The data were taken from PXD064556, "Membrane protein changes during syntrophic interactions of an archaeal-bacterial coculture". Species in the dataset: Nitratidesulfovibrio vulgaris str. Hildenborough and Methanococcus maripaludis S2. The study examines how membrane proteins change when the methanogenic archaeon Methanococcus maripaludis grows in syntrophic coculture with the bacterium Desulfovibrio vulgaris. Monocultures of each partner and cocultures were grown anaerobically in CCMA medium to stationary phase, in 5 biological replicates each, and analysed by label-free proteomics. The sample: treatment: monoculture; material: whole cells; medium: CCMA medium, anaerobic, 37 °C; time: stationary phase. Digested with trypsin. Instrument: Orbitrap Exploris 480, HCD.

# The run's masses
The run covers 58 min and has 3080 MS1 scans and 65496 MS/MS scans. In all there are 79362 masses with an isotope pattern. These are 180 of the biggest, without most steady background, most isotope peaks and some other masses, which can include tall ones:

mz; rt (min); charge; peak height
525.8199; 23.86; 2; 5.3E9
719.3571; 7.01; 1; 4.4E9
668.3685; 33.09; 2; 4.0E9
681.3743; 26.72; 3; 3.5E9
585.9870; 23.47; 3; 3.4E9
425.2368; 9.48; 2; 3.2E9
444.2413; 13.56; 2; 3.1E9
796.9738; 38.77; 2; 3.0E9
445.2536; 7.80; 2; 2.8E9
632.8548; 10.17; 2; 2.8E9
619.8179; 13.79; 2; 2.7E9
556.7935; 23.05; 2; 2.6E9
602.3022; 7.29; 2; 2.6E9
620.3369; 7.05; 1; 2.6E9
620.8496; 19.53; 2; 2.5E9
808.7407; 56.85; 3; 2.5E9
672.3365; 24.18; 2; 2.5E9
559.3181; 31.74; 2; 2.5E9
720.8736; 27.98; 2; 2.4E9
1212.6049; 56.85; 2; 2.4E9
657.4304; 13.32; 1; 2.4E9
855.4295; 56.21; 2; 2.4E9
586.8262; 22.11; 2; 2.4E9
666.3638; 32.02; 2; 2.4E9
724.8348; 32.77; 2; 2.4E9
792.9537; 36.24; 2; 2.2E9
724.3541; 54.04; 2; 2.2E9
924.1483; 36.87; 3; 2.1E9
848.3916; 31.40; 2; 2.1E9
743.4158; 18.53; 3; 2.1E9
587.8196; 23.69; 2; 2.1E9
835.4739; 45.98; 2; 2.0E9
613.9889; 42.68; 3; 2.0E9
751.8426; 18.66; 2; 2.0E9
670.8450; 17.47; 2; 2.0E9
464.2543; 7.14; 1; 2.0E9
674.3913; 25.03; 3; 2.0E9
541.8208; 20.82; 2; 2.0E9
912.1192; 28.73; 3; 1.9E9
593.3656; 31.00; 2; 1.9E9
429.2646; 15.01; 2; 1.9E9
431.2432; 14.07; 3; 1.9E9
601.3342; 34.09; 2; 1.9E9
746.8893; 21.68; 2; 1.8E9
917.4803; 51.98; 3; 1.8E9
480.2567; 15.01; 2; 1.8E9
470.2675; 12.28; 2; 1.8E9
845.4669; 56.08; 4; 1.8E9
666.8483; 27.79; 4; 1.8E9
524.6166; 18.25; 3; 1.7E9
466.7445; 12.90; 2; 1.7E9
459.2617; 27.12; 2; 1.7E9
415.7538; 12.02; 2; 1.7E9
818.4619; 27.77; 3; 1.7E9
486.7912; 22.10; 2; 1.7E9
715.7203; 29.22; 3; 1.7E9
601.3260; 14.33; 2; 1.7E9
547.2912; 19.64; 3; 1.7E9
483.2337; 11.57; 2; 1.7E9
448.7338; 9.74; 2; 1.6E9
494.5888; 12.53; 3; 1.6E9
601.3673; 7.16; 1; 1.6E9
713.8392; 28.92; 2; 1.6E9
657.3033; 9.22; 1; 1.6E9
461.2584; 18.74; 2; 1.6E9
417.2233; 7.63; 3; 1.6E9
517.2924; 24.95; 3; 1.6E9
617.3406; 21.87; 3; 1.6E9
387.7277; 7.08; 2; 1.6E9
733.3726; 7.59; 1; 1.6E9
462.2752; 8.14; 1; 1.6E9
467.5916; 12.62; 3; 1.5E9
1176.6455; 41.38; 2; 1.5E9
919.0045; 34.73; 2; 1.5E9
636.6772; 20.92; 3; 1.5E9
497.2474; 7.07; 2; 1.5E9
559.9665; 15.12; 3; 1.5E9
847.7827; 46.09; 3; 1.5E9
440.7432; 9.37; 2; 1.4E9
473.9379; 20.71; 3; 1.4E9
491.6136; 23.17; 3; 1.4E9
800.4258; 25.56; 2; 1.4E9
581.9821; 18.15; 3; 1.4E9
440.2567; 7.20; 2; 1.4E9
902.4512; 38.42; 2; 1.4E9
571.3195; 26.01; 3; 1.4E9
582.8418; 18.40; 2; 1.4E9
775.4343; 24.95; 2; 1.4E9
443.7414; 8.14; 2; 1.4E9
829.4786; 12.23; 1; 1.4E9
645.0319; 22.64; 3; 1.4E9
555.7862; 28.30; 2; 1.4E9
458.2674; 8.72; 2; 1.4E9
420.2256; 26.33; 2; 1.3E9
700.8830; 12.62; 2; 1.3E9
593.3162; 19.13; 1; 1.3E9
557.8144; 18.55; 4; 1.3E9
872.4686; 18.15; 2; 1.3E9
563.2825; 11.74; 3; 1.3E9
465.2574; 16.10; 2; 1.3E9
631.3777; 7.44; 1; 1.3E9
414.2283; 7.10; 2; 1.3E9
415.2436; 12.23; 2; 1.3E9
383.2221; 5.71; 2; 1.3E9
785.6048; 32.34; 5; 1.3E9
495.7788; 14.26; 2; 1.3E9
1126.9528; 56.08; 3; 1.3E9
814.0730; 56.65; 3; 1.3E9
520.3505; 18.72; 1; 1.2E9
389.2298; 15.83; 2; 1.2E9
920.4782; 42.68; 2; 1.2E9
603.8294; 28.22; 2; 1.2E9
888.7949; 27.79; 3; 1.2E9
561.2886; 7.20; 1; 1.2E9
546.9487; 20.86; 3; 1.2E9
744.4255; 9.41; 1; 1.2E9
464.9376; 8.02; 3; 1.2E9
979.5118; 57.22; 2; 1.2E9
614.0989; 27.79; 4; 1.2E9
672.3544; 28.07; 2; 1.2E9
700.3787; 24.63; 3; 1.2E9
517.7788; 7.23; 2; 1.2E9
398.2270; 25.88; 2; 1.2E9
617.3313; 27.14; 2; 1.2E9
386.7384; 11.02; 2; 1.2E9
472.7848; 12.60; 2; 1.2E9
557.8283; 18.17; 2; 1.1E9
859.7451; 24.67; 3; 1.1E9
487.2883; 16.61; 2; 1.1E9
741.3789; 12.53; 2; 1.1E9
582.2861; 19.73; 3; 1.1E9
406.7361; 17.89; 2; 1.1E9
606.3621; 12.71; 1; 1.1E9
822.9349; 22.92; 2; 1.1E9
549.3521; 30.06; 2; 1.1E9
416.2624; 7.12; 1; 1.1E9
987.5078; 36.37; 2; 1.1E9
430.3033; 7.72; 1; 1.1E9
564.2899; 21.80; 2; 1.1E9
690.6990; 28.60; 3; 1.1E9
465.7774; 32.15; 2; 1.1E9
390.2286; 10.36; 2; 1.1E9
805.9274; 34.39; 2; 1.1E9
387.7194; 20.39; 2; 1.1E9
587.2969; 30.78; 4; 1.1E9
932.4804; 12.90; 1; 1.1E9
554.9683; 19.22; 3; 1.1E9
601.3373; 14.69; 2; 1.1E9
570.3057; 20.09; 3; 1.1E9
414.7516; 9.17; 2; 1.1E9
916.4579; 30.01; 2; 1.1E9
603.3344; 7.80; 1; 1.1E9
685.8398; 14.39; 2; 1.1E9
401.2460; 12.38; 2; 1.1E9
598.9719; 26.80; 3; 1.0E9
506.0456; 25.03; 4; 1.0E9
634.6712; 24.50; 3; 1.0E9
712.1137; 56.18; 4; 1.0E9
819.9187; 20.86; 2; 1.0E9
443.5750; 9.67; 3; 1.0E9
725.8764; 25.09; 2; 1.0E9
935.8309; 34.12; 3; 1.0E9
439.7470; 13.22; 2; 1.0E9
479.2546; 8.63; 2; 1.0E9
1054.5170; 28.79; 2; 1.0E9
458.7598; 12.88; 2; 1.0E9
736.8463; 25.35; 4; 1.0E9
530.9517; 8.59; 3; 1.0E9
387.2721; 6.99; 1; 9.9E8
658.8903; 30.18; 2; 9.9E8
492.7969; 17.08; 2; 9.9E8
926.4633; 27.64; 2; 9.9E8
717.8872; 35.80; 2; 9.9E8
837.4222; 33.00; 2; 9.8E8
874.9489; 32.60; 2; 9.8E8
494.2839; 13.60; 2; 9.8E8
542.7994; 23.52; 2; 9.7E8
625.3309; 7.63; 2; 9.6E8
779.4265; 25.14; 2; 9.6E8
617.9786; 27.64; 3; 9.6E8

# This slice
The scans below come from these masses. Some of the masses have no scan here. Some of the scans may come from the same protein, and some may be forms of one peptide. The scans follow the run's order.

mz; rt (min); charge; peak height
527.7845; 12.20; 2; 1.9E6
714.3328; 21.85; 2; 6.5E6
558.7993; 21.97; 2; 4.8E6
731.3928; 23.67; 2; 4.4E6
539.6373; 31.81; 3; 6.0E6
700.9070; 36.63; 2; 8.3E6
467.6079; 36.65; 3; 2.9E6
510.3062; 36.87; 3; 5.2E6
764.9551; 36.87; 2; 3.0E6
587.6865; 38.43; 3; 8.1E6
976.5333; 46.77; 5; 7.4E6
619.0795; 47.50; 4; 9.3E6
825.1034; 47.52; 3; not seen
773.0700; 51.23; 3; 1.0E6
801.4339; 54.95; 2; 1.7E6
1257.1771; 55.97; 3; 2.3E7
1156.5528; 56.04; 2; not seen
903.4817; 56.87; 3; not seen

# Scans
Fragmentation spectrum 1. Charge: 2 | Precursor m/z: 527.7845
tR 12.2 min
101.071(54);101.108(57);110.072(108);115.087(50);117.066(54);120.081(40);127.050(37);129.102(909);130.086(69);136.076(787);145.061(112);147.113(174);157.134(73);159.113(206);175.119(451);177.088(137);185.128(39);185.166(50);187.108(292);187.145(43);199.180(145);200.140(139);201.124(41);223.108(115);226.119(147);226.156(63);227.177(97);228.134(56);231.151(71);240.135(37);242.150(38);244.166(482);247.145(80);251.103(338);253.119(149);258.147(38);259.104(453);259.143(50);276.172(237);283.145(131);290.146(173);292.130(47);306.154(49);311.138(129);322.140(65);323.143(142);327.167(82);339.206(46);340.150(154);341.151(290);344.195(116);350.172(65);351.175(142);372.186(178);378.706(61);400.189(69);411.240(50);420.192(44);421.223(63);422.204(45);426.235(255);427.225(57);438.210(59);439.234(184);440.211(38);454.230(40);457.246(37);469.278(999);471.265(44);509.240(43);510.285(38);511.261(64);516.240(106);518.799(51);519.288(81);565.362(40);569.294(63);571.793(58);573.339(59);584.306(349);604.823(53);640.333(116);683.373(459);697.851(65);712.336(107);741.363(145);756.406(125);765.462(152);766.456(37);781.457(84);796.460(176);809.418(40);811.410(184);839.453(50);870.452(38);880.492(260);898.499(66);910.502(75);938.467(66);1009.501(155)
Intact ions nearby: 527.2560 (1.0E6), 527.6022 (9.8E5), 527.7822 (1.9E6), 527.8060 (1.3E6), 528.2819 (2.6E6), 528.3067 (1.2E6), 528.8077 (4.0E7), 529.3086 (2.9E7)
Peaks accounted for:
Q immonium: 101.071
K immonium: 101.108
a2: 117.066
b2-H2O: 127.050
y1-H2O: 129.102
y1-NH3: 130.086
b2: 145.061
y1: 147.113
y2-H2O: 226.156
y2: 244.166
b3: 259.104
a4: 344.195
b4: 372.186
b5-NH3: 454.230
y4: 469.278
y5: 584.306
y6: 683.373
y7: 796.460
y8: 910.502
Best hit: SGNLVDPQPK [0.99]
Protein: O-phosphoseryl-tRNA(Sec) selenium transferase (spcS, Q6LZM9)

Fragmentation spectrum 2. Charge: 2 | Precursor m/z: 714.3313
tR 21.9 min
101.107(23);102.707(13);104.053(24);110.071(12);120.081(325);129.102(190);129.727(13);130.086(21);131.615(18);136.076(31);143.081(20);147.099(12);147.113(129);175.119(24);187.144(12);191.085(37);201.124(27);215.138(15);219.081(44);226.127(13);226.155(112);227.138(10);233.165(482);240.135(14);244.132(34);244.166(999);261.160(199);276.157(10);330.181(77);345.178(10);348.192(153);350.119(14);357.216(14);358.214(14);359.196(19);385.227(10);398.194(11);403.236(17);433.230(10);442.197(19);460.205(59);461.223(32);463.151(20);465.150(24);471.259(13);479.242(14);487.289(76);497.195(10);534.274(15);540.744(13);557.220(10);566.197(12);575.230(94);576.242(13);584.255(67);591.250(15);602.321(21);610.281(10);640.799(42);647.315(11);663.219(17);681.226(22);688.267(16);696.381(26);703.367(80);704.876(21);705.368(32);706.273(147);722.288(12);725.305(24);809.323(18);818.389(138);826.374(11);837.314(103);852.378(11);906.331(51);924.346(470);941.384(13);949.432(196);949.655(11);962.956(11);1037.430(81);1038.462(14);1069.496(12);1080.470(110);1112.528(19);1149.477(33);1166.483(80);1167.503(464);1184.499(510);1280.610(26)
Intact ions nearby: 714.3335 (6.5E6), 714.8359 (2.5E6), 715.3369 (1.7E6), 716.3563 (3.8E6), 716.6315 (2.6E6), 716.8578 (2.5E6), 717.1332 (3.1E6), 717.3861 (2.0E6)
Peaks accounted for:
K immonium: 101.107
M immonium: 104.053
F immonium: 120.081
y1-H2O: 129.102
y1-NH3: 130.086
y1: 147.113
internal SM-CO: 191.085
internal LS: 201.124
internal SM: 219.081
y2-H2O: 226.155
y2-NH3: 227.138
a2: 233.165
internal DK: 244.132
y2: 244.166
b2: 261.160
b3-H2O: 330.181
internal TDK: 345.178
b3: 348.192
internal SMM: 350.119
y3: 359.196
internal DTDK: 460.205
b4-H2O: 461.223
internal MDTD: 463.151
internal SMMD: 465.150
b4: 479.242
y4: 487.289
y9^2: 540.744
y10^2: 584.255
y5: 602.321
b5: 610.281
y11^2: 640.799
y6: 703.367
b6: 725.305
y7: 818.389
b8: 941.384
y8: 949.432
y9: 1080.470
b10-H2O: 1166.483
y10: 1167.503
b10: 1184.499
Best hit: FLSMMDTDKDPK [0.99]
Protein: O-phosphoseryl-tRNA(Sec) selenium transferase (spcS, Q6LZM9)

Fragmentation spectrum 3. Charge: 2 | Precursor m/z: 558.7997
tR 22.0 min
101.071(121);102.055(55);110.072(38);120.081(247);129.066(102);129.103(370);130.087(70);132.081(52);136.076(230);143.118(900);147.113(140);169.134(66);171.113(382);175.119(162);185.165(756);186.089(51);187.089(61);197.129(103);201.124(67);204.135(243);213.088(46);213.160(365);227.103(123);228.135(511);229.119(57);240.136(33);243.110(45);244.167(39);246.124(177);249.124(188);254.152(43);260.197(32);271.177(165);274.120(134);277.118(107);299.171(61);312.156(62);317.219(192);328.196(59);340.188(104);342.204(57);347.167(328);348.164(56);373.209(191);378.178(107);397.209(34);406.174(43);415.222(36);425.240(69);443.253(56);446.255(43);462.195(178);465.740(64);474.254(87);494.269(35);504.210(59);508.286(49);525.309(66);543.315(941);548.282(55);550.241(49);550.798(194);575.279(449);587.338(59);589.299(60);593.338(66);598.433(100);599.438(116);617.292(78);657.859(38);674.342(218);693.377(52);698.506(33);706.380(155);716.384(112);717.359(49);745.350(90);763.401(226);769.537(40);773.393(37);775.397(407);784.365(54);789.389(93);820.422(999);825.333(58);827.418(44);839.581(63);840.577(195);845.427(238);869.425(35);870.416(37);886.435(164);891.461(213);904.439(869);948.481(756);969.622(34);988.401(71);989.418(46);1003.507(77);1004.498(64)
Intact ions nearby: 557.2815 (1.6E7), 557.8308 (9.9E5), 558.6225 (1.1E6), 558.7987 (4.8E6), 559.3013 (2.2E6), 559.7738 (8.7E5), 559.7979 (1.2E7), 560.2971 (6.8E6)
Peaks accounted for:
E immonium: 102.055
y1: 175.119
a2: 185.165
b2: 213.160
b3: 342.204
y3: 347.167
b4-H2O: 425.240
b4: 443.253
y4: 462.195
y5: 575.279
y6: 674.342
y7: 775.397
y8-H2O: 886.435
y8: 904.439
y9: 1003.507
Best hit: LVETVLDGDR [0.99]
Protein: O-phosphoseryl-tRNA(Sec) selenium transferase (spcS, Q6LZM9)
Probably mixed in: GLGAGGYPEIGK [z=2] - y1 147.113, b2 171.113, y2 204.135, b3 228.135, b4 299.171, y3 317.219, y5 543.315, y6 706.380, y7 763.401, y8 820.422, y9 891.461, y10 948.481

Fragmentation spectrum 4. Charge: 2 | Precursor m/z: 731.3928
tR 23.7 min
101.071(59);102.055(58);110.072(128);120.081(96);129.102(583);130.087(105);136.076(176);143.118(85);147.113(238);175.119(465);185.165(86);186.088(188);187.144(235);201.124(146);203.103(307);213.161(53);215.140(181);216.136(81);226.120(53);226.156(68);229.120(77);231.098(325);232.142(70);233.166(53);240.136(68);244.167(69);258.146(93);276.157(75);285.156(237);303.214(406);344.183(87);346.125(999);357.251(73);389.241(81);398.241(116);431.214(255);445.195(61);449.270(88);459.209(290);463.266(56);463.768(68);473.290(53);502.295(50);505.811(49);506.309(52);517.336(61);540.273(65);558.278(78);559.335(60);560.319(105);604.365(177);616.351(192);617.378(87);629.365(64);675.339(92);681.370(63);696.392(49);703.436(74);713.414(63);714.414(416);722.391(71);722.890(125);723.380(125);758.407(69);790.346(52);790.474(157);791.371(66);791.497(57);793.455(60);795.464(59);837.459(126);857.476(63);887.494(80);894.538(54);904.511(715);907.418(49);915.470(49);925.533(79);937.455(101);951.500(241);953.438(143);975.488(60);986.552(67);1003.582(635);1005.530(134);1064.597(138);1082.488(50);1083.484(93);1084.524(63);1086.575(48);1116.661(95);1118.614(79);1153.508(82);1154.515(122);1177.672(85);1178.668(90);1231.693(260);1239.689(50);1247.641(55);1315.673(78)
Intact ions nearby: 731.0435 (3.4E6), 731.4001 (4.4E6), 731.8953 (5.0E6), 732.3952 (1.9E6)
Peaks accounted for:
E immonium: 102.055
y1-H2O: 129.102
y1-NH3: 130.087
y1: 147.113
internal IV-CO: 185.165
internal DI-CO: 201.124
a2: 203.103
internal IV: 213.161
internal SK: 216.136
internal DI: 229.120
b2: 231.098
y2-H2O: 258.146
y2: 276.157
b3: 346.125
y3: 389.241
a4: 431.214
b4: 459.209
y9^2: 502.295
y4: 517.336
b5-H2O: 540.273
b5: 558.278
y5: 604.365
y11^2: 616.351
y6: 703.436
prec-H2O^2: 722.391
prec-NH3^2: 722.890
y7: 790.474
y8-NH3: 887.494
y8: 904.511
y9-NH3: 986.552
y9: 1003.582
y10: 1116.661
y11: 1231.693
b12: 1315.673
Best hit: TEDIVNSVSKLEK [0.99]
Protein: O-phosphoseryl-tRNA(Sec) selenium transferase (spcS, Q6LZM9)
Probably mixed in: ANVLINGYGSIGKR [z=2] - y1 175.119, b2 186.088, b3 285.156, y2 303.214, b4 398.241, y6 617.378, y8 837.459, y9 951.500, y11 1177.672

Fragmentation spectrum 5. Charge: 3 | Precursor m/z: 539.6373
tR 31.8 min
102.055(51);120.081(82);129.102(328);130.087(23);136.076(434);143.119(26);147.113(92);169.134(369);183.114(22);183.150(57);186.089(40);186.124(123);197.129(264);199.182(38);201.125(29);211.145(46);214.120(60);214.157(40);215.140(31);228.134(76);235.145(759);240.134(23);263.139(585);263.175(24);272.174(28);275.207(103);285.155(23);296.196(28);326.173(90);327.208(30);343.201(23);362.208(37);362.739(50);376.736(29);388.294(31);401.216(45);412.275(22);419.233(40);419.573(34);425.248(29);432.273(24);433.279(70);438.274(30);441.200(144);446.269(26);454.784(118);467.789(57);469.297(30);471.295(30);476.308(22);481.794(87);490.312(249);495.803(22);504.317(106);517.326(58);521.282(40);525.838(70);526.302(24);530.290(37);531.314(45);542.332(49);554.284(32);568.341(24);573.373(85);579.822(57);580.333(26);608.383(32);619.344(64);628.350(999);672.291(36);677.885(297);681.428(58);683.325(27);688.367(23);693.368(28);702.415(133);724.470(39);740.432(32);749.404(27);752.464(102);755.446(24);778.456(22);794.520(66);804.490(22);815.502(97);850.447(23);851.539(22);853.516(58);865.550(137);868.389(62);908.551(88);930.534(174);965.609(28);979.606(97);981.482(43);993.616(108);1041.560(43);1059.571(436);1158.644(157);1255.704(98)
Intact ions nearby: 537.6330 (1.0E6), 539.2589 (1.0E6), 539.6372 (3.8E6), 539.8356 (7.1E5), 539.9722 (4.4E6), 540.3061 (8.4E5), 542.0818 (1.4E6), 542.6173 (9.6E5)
Peaks accounted for:
E immonium: 102.055
y1-H2O: 129.102
y1-NH3: 130.087
Y immonium: 136.076
y1: 147.113
internal VP-CO: 169.134
internal NA: 186.089
internal VP: 197.129
a2: 235.145
b2: 263.139
y2: 275.207
internal VPV: 296.196
internal PVE: 326.173
y6-NH3^2: 343.201
b3: 362.208
y3: 388.294
y11^3: 419.233
internal PVED: 441.200
y9-H2O^2: 521.282
y9^2: 530.290
internal PVEDI: 554.284
y5: 573.373
y10^2: 579.822
y11-H2O^2: 619.344
y11^2: 628.350
y12^2: 677.885
internal PVEDIE: 683.325
y6: 702.415
y7: 815.502
y8: 930.534
y9-H2O: 1041.560
y9: 1059.571
y10: 1158.644
y11: 1255.704
Best hit: VYVPVEDIENAIKK [0.99]
Protein: O-phosphoseryl-tRNA(Sec) selenium transferase (spcS, Q6LZM9)

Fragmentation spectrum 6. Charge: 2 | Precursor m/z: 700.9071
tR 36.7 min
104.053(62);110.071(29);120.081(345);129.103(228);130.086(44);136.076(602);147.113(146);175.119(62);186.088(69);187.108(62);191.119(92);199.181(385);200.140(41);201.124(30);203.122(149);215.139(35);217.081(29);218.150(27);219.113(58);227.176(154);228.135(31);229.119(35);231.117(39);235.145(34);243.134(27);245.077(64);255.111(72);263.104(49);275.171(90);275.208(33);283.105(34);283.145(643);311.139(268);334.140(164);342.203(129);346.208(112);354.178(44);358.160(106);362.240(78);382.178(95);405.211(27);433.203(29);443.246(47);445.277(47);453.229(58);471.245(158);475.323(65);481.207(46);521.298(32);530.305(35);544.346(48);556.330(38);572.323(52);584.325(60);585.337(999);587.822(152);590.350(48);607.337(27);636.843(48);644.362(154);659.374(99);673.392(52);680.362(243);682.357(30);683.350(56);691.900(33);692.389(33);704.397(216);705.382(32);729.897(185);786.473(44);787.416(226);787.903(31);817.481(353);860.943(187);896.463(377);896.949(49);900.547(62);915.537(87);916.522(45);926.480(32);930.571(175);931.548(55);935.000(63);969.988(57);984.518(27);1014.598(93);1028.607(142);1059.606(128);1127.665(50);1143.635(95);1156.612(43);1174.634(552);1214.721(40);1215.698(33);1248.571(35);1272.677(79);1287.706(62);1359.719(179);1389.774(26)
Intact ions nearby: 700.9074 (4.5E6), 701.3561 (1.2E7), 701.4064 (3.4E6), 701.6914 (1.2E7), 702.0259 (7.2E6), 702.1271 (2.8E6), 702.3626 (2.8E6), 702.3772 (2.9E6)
Peaks accounted for:
y1-H2O: 129.103
y1-NH3: 130.086
y1: 147.113
a2: 199.181
b2: 227.176
y2: 275.208
b3: 342.203
internal LDE: 358.160
y3: 362.240
b4-H2O: 453.229
b4: 471.245
y4: 475.323
y9-H2O^2: 521.298
y9^2: 530.305
b5: 584.325
y10^2: 587.822
y5: 590.350
y11^2: 644.362
prec-H2O^2: 691.900
prec-NH3^2: 692.389
y6: 704.397
y7: 817.481
b8: 926.480
y8: 930.571
y9: 1059.606
y10-H2O: 1156.612
y10: 1174.634
y11: 1287.706
Best hit: LLDELLNDLSKK [0.99]
Protein: O-phosphoseryl-tRNA(Sec) selenium transferase (spcS, Q6LZM9)
Probably mixed in: YFAFDVSEENLKDVVAGAK [z=3] - y2 218.150, y3 275.171, b2 311.139, y4 346.208, b3 382.178, y5 445.277, y6 544.346, y7 659.374, y9 900.547, y10 1014.598, y11 1143.635, y12 1272.677, y13 1359.719

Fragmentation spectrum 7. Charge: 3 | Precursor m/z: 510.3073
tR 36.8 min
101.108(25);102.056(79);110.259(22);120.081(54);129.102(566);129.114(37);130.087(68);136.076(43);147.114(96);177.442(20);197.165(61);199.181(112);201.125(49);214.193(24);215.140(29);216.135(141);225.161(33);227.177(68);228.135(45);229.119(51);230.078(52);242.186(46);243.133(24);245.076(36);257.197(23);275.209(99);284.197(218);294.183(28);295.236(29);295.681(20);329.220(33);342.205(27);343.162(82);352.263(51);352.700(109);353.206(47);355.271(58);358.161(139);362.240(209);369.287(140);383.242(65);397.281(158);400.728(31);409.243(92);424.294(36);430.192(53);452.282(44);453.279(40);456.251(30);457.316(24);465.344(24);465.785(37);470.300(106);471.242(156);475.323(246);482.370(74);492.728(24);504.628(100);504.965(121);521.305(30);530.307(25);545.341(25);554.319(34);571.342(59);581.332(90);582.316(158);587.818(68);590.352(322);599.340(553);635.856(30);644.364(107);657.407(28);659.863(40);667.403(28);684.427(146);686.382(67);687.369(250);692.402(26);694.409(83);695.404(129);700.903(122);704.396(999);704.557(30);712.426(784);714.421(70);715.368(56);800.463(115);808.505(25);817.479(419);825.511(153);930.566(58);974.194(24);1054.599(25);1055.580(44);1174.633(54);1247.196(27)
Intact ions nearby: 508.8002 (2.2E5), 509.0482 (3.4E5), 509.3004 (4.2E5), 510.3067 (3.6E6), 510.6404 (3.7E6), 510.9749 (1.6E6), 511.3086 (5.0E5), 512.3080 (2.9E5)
Against scan 6, the neutral mass is about 128.10 Da heavier. Shared peaks include that scan's y5, y6, y7, y8, y9^2, y10, y10^2 and y11^2. Shifted by that mass: that scan's b2 to 355.271 (b3 here), b3 to 470.300 (b4 here), b4 to 599.340 (b5 here), b5 to 712.426 (b6 here).
Peaks accounted for:
a1: 101.108
E immonium: 102.056
y1-H2O: 129.102
y1-NH3: 130.087
y1: 147.114
internal LL-CO: 199.181
internal LS: 201.125
a2: 214.193
internal EL-CO: 215.140
internal SK: 216.135
b2-NH3: 225.161
internal LL: 227.177
internal LN: 228.135
internal LD: 229.119
internal ND: 230.078
b2: 242.186
internal EL: 243.133
internal DE: 245.076
y2-H2O: 257.197
y2: 275.209
y5^2: 295.681
internal LSK: 329.220
internal LLD: 342.205
internal LND: 343.162
y6^2: 352.700
b3: 355.271
internal LDE: 358.161
y3: 362.240
y7-NH3^2: 400.728
y7^2: 409.243
internal NDLS: 430.192
b4-H2O: 452.282
b4-NH3: 453.279
y4-H2O: 457.316
y8^2: 465.785
b4: 470.300
internal LLDE: 471.242
y4: 475.323
prec-NH3^3: 504.628
prec-NH3^3 iso1: 504.965
y9-H2O^2: 521.305
y9^2: 530.307
a5: 571.342
b5-H2O: 581.332
b5-NH3: 582.316
y10^2: 587.818
y5: 590.352
b5: 599.340
y11-NH3^2: 635.856
y11^2: 644.364
a6: 684.427
y6-H2O: 686.382
y6-NH3: 687.369
b6-H2O: 694.409
b6-NH3: 695.404
y12^2: 700.903
y6: 704.396
b6: 712.426
y7-NH3: 800.463
y7: 817.479
b7: 825.511
y8: 930.566
y10: 1174.633
Best hit: KLLDELLNDLSKK [0.99]
Protein: O-phosphoseryl-tRNA(Sec) selenium transferase (spcS, Q6LZM9)

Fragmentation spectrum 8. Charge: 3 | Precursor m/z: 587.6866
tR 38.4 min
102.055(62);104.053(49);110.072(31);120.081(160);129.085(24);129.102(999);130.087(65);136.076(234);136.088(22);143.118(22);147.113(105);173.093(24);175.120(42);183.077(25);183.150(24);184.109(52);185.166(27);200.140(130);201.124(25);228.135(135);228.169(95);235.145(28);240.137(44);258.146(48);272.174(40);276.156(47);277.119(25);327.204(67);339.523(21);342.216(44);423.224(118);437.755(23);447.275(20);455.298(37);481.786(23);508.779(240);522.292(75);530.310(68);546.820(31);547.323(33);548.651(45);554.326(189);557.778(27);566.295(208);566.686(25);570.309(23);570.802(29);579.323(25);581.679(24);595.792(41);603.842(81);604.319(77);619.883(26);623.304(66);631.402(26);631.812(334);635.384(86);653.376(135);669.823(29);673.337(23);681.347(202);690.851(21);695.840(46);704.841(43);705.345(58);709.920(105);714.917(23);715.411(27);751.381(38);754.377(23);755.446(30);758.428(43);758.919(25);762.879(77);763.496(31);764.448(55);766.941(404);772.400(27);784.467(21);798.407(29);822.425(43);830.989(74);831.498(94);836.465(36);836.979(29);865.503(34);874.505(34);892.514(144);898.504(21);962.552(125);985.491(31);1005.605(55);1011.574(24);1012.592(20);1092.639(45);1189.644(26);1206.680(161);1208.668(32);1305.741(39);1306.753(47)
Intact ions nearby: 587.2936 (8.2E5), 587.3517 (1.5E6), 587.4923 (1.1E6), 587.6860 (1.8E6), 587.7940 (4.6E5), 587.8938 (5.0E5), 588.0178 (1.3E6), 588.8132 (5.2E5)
Peaks accounted for: none
Best hit: unassigned

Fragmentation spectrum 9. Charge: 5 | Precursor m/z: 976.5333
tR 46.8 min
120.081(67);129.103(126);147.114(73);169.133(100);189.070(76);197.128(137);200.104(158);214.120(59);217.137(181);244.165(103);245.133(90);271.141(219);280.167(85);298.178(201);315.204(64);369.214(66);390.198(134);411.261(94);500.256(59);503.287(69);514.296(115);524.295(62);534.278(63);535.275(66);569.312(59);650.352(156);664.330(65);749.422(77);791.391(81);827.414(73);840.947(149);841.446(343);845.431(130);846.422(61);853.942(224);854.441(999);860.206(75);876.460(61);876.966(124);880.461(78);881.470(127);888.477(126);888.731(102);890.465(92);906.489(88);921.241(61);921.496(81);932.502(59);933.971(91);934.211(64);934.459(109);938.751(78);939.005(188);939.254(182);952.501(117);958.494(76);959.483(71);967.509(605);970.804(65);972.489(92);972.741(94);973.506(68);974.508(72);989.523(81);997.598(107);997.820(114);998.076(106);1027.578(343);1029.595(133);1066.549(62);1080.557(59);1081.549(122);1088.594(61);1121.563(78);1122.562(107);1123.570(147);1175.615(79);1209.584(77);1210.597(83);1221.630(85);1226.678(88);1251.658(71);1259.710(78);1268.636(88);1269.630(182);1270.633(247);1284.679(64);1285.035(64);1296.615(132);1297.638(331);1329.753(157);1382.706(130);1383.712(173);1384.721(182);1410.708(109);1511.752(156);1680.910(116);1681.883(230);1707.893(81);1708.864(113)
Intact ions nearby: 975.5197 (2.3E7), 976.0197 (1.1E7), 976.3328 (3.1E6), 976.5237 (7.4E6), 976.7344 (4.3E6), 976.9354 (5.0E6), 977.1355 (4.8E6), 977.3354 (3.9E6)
Peaks accounted for: none
Best hit: no reliable match

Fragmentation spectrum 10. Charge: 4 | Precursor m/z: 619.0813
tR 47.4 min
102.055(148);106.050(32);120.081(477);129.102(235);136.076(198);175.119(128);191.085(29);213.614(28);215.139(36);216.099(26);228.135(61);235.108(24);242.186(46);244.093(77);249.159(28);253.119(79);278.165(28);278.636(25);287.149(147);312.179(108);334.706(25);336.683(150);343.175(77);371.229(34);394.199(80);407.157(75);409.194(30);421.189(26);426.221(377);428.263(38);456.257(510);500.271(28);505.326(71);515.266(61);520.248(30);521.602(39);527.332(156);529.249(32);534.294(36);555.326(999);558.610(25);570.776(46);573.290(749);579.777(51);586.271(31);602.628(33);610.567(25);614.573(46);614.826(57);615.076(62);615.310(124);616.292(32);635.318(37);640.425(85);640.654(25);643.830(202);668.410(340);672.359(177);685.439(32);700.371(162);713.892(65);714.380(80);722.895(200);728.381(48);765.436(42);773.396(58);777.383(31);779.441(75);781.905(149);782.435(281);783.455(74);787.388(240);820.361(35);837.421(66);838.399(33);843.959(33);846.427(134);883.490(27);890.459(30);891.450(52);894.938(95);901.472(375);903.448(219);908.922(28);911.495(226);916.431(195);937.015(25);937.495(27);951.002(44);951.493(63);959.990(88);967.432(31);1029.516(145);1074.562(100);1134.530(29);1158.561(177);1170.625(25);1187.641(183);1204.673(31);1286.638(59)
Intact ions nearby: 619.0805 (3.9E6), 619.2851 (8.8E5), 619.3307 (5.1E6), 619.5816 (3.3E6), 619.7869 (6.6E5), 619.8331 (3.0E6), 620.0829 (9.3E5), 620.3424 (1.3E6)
Peaks accounted for:
E immonium: 102.055
F immonium: 120.081
Y immonium: 136.076
y1: 175.119
y3^2: 213.614
internal NE-CO: 216.099
internal LN: 228.135
internal LK: 242.186
internal NE: 244.093
b5^2: 278.165
y4-NH3^2: 278.636
y4^2: 287.149
y2: 312.179
b6^2: 334.706
y5^2: 336.683
b3: 343.175
internal LKE: 371.229
y6^2: 394.199
internal NEY: 407.157
y3-NH3: 409.194
y3: 426.221
a4: 428.263
b4: 456.257
internal KEIE: 500.271
y8^2: 515.266
y12^3: 521.602
a5: 527.332
internal EYLK: 534.294
b5: 555.326
y9-H2O^2: 570.776
y4: 573.290
y9^2: 579.777
y14^3: 602.628
prec-H2O^4: 614.573
prec-NH3^4: 614.826
prec-NH3^4 iso1: 615.076
y10-NH3^2: 635.318
y10^2: 643.830
b6: 668.410
y5: 672.359
y11^2: 700.371
b12-H2O^2: 713.892
b12-NH3^2: 714.380
b12^2: 722.895
b7-NH3: 765.436
y12-NH3^2: 773.396
b13^2: 779.441
y12^2: 781.905
y6: 787.388
y13-H2O^2: 837.421
b14^2: 843.959
y13^2: 846.427
y14-NH3^2: 894.938
b15^2: 901.472
y14^2: 903.448
b8: 911.495
y7: 916.431
b16^2: 951.002
y15^2: 959.990
y8: 1029.516
b9: 1074.562
y9: 1158.561
b10-NH3: 1170.625
b10: 1187.641
y10: 1286.638
Best hit: RGELVLNEYLKEIEDVFNHR [0.99]
Protein: O-phosphoseryl-tRNA(Sec) selenium transferase (spcS, Q6LZM9)

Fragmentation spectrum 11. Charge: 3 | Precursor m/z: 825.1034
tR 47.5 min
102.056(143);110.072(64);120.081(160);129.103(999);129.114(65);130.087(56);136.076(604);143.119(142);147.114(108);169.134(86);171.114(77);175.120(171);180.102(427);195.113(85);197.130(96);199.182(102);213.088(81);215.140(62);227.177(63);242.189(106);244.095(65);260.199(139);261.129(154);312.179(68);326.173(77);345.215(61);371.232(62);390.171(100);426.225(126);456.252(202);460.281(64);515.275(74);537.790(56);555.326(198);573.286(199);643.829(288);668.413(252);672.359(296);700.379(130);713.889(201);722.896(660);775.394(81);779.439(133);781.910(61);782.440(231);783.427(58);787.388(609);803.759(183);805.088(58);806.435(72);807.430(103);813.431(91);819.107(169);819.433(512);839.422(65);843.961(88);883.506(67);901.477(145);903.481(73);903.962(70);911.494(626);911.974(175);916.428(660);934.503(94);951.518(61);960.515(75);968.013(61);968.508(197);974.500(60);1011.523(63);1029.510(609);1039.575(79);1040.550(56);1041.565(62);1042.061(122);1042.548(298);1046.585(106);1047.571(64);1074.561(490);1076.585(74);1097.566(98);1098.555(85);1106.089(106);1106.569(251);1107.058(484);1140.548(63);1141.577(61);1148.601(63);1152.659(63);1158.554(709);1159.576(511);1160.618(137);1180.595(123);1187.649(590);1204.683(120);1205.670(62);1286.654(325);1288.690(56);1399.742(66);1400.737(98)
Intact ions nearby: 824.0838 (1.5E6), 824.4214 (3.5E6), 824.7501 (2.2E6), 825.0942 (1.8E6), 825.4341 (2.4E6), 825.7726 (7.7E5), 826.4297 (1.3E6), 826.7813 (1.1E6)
The same neutral mass as scan 10, at another charge and at about the same time. The peaks in common include scan 10's y6, y7, y8, y9, y10, y10^2, y11^2 and y12^2.
Peaks accounted for:
E immonium: 102.056
H immonium: 110.072
F immonium: 120.081
a1: 129.114
Y immonium: 136.076
y1: 175.120
internal LK: 242.189
internal NE: 244.095
y2: 312.179
internal LKE: 371.232
y3: 426.225
b4: 456.252
b9^2: 537.790
b5: 555.326
y4: 573.286
y10^2: 643.829
b6: 668.413
y5: 672.359
y11^2: 700.379
b12-H2O^2: 713.889
b12^2: 722.896
b13^2: 779.439
y12^2: 781.910
y6: 787.388
prec-H2O^3: 819.107
prec-NH3^3: 819.433
b14^2: 843.961
a8: 883.506
b15^2: 901.477
b8: 911.494
y7: 916.428
y8: 1029.510
b9: 1074.561
y9-H2O: 1140.548
b19-NH3^2: 1141.577
y9: 1158.554
b10: 1187.649
y10: 1286.654
y11: 1399.742
y11 iso1: 1400.737
Best hit: RGELVLNEYLKEIEDVFNHR [0.99]
Protein: O-phosphoseryl-tRNA(Sec) selenium transferase (spcS, Q6LZM9)

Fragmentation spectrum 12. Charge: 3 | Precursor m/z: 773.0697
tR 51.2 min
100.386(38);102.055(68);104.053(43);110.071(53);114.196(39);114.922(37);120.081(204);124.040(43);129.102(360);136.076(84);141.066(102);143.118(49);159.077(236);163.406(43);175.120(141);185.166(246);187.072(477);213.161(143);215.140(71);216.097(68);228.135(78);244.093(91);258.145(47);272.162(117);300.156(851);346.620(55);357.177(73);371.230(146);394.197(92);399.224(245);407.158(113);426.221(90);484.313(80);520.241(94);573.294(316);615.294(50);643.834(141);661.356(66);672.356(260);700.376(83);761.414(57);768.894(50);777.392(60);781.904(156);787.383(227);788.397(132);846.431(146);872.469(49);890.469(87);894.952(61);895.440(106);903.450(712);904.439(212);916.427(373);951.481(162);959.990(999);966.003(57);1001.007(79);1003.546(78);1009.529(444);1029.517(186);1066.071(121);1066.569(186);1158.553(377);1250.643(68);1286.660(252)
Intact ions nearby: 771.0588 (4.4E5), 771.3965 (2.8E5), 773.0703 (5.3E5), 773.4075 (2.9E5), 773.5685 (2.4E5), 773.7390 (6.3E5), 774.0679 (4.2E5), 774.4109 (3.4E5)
Compared with scan 11, the neutral mass is about 156.10 Da lighter. The peaks in common include that scan's y6, y7, y8, y9, y10, y10^2, y11^2 and y12^2. Moved by the same mass: that scan's b4 to 300.156 (b3 here), b5 to 399.224 (b4 here).
Peaks accounted for:
E immonium: 102.055
H immonium: 110.071
F immonium: 120.081
Y immonium: 136.076
a2: 159.077
y1: 175.120
internal LV-CO: 185.166
b2: 187.072
internal LV: 213.161
internal NE-CO: 216.097
internal LN: 228.135
internal NE: 244.093
internal KE: 258.145
a3: 272.162
b3: 300.156
internal LNE: 357.177
a4: 371.230
y6^2: 394.197
b4: 399.224
internal NEY: 407.158
y3: 426.221
internal LKEI: 484.313
internal LNEY: 520.241
y4: 573.294
y10^2: 643.834
y5: 672.356
y11^2: 700.376
y12^2: 781.904
y6: 787.383
y13^2: 846.431
y14^2: 903.450
y7: 916.427
y15-NH3^2: 951.481
y15^2: 959.990
y16-NH3^2: 1001.007
y16^2: 1009.529
y8: 1029.517
y17^2: 1066.071
y17^2 iso1: 1066.569
y9: 1158.553
y10: 1286.660
Best hit: GELVLNEYLKEIEDVFNHR [0.99]
Protein: O-phosphoseryl-tRNA(Sec) selenium transferase (spcS, Q6LZM9)

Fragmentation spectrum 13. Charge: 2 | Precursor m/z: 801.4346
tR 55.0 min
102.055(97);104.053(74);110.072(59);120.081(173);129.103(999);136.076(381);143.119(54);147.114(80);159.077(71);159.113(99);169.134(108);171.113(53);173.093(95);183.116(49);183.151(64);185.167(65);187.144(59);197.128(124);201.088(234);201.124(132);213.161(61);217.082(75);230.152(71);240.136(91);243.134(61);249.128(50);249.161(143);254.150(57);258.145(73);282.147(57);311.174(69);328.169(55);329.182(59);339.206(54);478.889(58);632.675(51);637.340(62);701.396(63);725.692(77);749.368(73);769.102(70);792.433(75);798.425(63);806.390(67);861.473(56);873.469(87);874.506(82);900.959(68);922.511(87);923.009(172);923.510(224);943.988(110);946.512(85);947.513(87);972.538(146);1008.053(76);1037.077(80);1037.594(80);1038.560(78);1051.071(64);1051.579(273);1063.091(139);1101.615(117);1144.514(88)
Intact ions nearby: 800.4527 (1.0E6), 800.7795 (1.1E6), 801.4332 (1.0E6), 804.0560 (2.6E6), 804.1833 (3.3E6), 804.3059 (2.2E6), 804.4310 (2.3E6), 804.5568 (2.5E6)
Peaks accounted for: none
Best hit: no confident match

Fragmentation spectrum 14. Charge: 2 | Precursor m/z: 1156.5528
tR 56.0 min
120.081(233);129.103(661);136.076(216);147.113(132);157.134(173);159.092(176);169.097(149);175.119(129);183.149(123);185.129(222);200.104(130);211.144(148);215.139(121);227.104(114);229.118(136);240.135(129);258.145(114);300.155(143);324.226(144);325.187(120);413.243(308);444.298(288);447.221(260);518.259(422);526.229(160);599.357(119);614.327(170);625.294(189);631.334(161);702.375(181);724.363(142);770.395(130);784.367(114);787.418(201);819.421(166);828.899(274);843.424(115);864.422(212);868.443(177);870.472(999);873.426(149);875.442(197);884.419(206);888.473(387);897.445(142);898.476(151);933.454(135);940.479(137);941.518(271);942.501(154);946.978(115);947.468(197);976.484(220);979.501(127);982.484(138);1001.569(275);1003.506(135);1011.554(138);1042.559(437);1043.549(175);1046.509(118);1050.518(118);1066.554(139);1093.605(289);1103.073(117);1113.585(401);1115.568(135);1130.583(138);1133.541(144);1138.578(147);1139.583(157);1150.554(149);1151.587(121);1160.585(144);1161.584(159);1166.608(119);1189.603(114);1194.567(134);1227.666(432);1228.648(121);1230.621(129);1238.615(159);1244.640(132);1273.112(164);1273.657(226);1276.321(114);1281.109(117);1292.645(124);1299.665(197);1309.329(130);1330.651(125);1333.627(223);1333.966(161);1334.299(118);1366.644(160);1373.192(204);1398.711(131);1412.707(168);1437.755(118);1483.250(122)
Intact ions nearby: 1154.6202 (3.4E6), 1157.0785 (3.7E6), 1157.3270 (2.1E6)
Peaks accounted for: none
Best hit: no peptide assigned

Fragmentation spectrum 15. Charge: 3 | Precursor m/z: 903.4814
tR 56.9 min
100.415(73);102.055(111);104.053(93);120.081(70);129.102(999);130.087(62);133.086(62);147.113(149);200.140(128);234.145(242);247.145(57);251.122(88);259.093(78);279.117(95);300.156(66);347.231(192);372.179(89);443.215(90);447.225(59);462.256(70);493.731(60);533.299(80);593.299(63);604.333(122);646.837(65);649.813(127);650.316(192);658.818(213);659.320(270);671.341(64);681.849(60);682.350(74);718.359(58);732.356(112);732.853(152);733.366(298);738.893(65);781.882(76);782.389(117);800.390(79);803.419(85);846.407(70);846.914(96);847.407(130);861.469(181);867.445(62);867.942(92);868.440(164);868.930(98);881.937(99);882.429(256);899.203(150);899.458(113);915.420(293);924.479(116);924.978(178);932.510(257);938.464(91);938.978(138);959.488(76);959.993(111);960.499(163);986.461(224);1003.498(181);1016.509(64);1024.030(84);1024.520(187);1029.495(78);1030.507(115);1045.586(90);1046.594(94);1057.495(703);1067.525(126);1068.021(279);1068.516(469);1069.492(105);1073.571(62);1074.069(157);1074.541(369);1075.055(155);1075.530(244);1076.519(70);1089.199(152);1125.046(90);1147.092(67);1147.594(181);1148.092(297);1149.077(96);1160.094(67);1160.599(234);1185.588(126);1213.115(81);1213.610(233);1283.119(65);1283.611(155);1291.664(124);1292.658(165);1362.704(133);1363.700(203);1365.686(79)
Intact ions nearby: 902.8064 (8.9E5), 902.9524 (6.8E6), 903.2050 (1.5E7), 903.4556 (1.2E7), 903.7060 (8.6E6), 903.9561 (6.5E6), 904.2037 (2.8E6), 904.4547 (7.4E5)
Peaks accounted for: none
Best hit: unidentified
Part of the spectrum fits: AGAERVSEDAAKMFVEALEEIAMDIAKEAADLSK [z=4] - y1 147.113, y2 234.145, y3 347.231, y4 462.256, y6 604.333, b8 800.390, y8 861.469, b9 915.420, y9 932.510, y10 1045.586, b11 1057.495, b12 1185.588, y12 1291.664

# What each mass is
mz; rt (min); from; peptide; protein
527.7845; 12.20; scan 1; SGNLVDPQPK; spcS
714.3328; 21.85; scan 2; FLSMMDTDKDPK; spcS
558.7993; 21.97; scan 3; LVETVLDGDR; spcS
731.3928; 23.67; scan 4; TEDIVNSVSKLEK; spcS
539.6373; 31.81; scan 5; VYVPVEDIENAIKK; spcS
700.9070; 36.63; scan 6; LLDELLNDLSKK; spcS
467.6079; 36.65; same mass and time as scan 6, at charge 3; LLDELLNDLSKK; spcS
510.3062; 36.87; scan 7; KLLDELLNDLSKK; spcS
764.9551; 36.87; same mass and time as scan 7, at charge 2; KLLDELLNDLSKK; spcS
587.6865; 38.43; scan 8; unknown; -
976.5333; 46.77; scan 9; unknown; -
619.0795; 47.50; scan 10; RGELVLNEYLKEIEDVFNHR; spcS
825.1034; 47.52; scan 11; RGELVLNEYLKEIEDVFNHR; spcS
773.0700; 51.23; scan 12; GELVLNEYLKEIEDVFNHR; spcS
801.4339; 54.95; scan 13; unknown; -
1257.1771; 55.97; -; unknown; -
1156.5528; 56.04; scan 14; unknown; -
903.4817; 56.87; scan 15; unknown; -

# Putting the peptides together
- Scans 1, 2, 3, 4, 5, 6, 7, 10, 11 and 12: 9 peptides of O-phosphoseryl-tRNA(Sec) selenium transferase (spcS, Q6LZM9). These scans cover residues 17-36, 54-65, 95-104, 182-205, 340-352 and 421-433 of its 436 residues.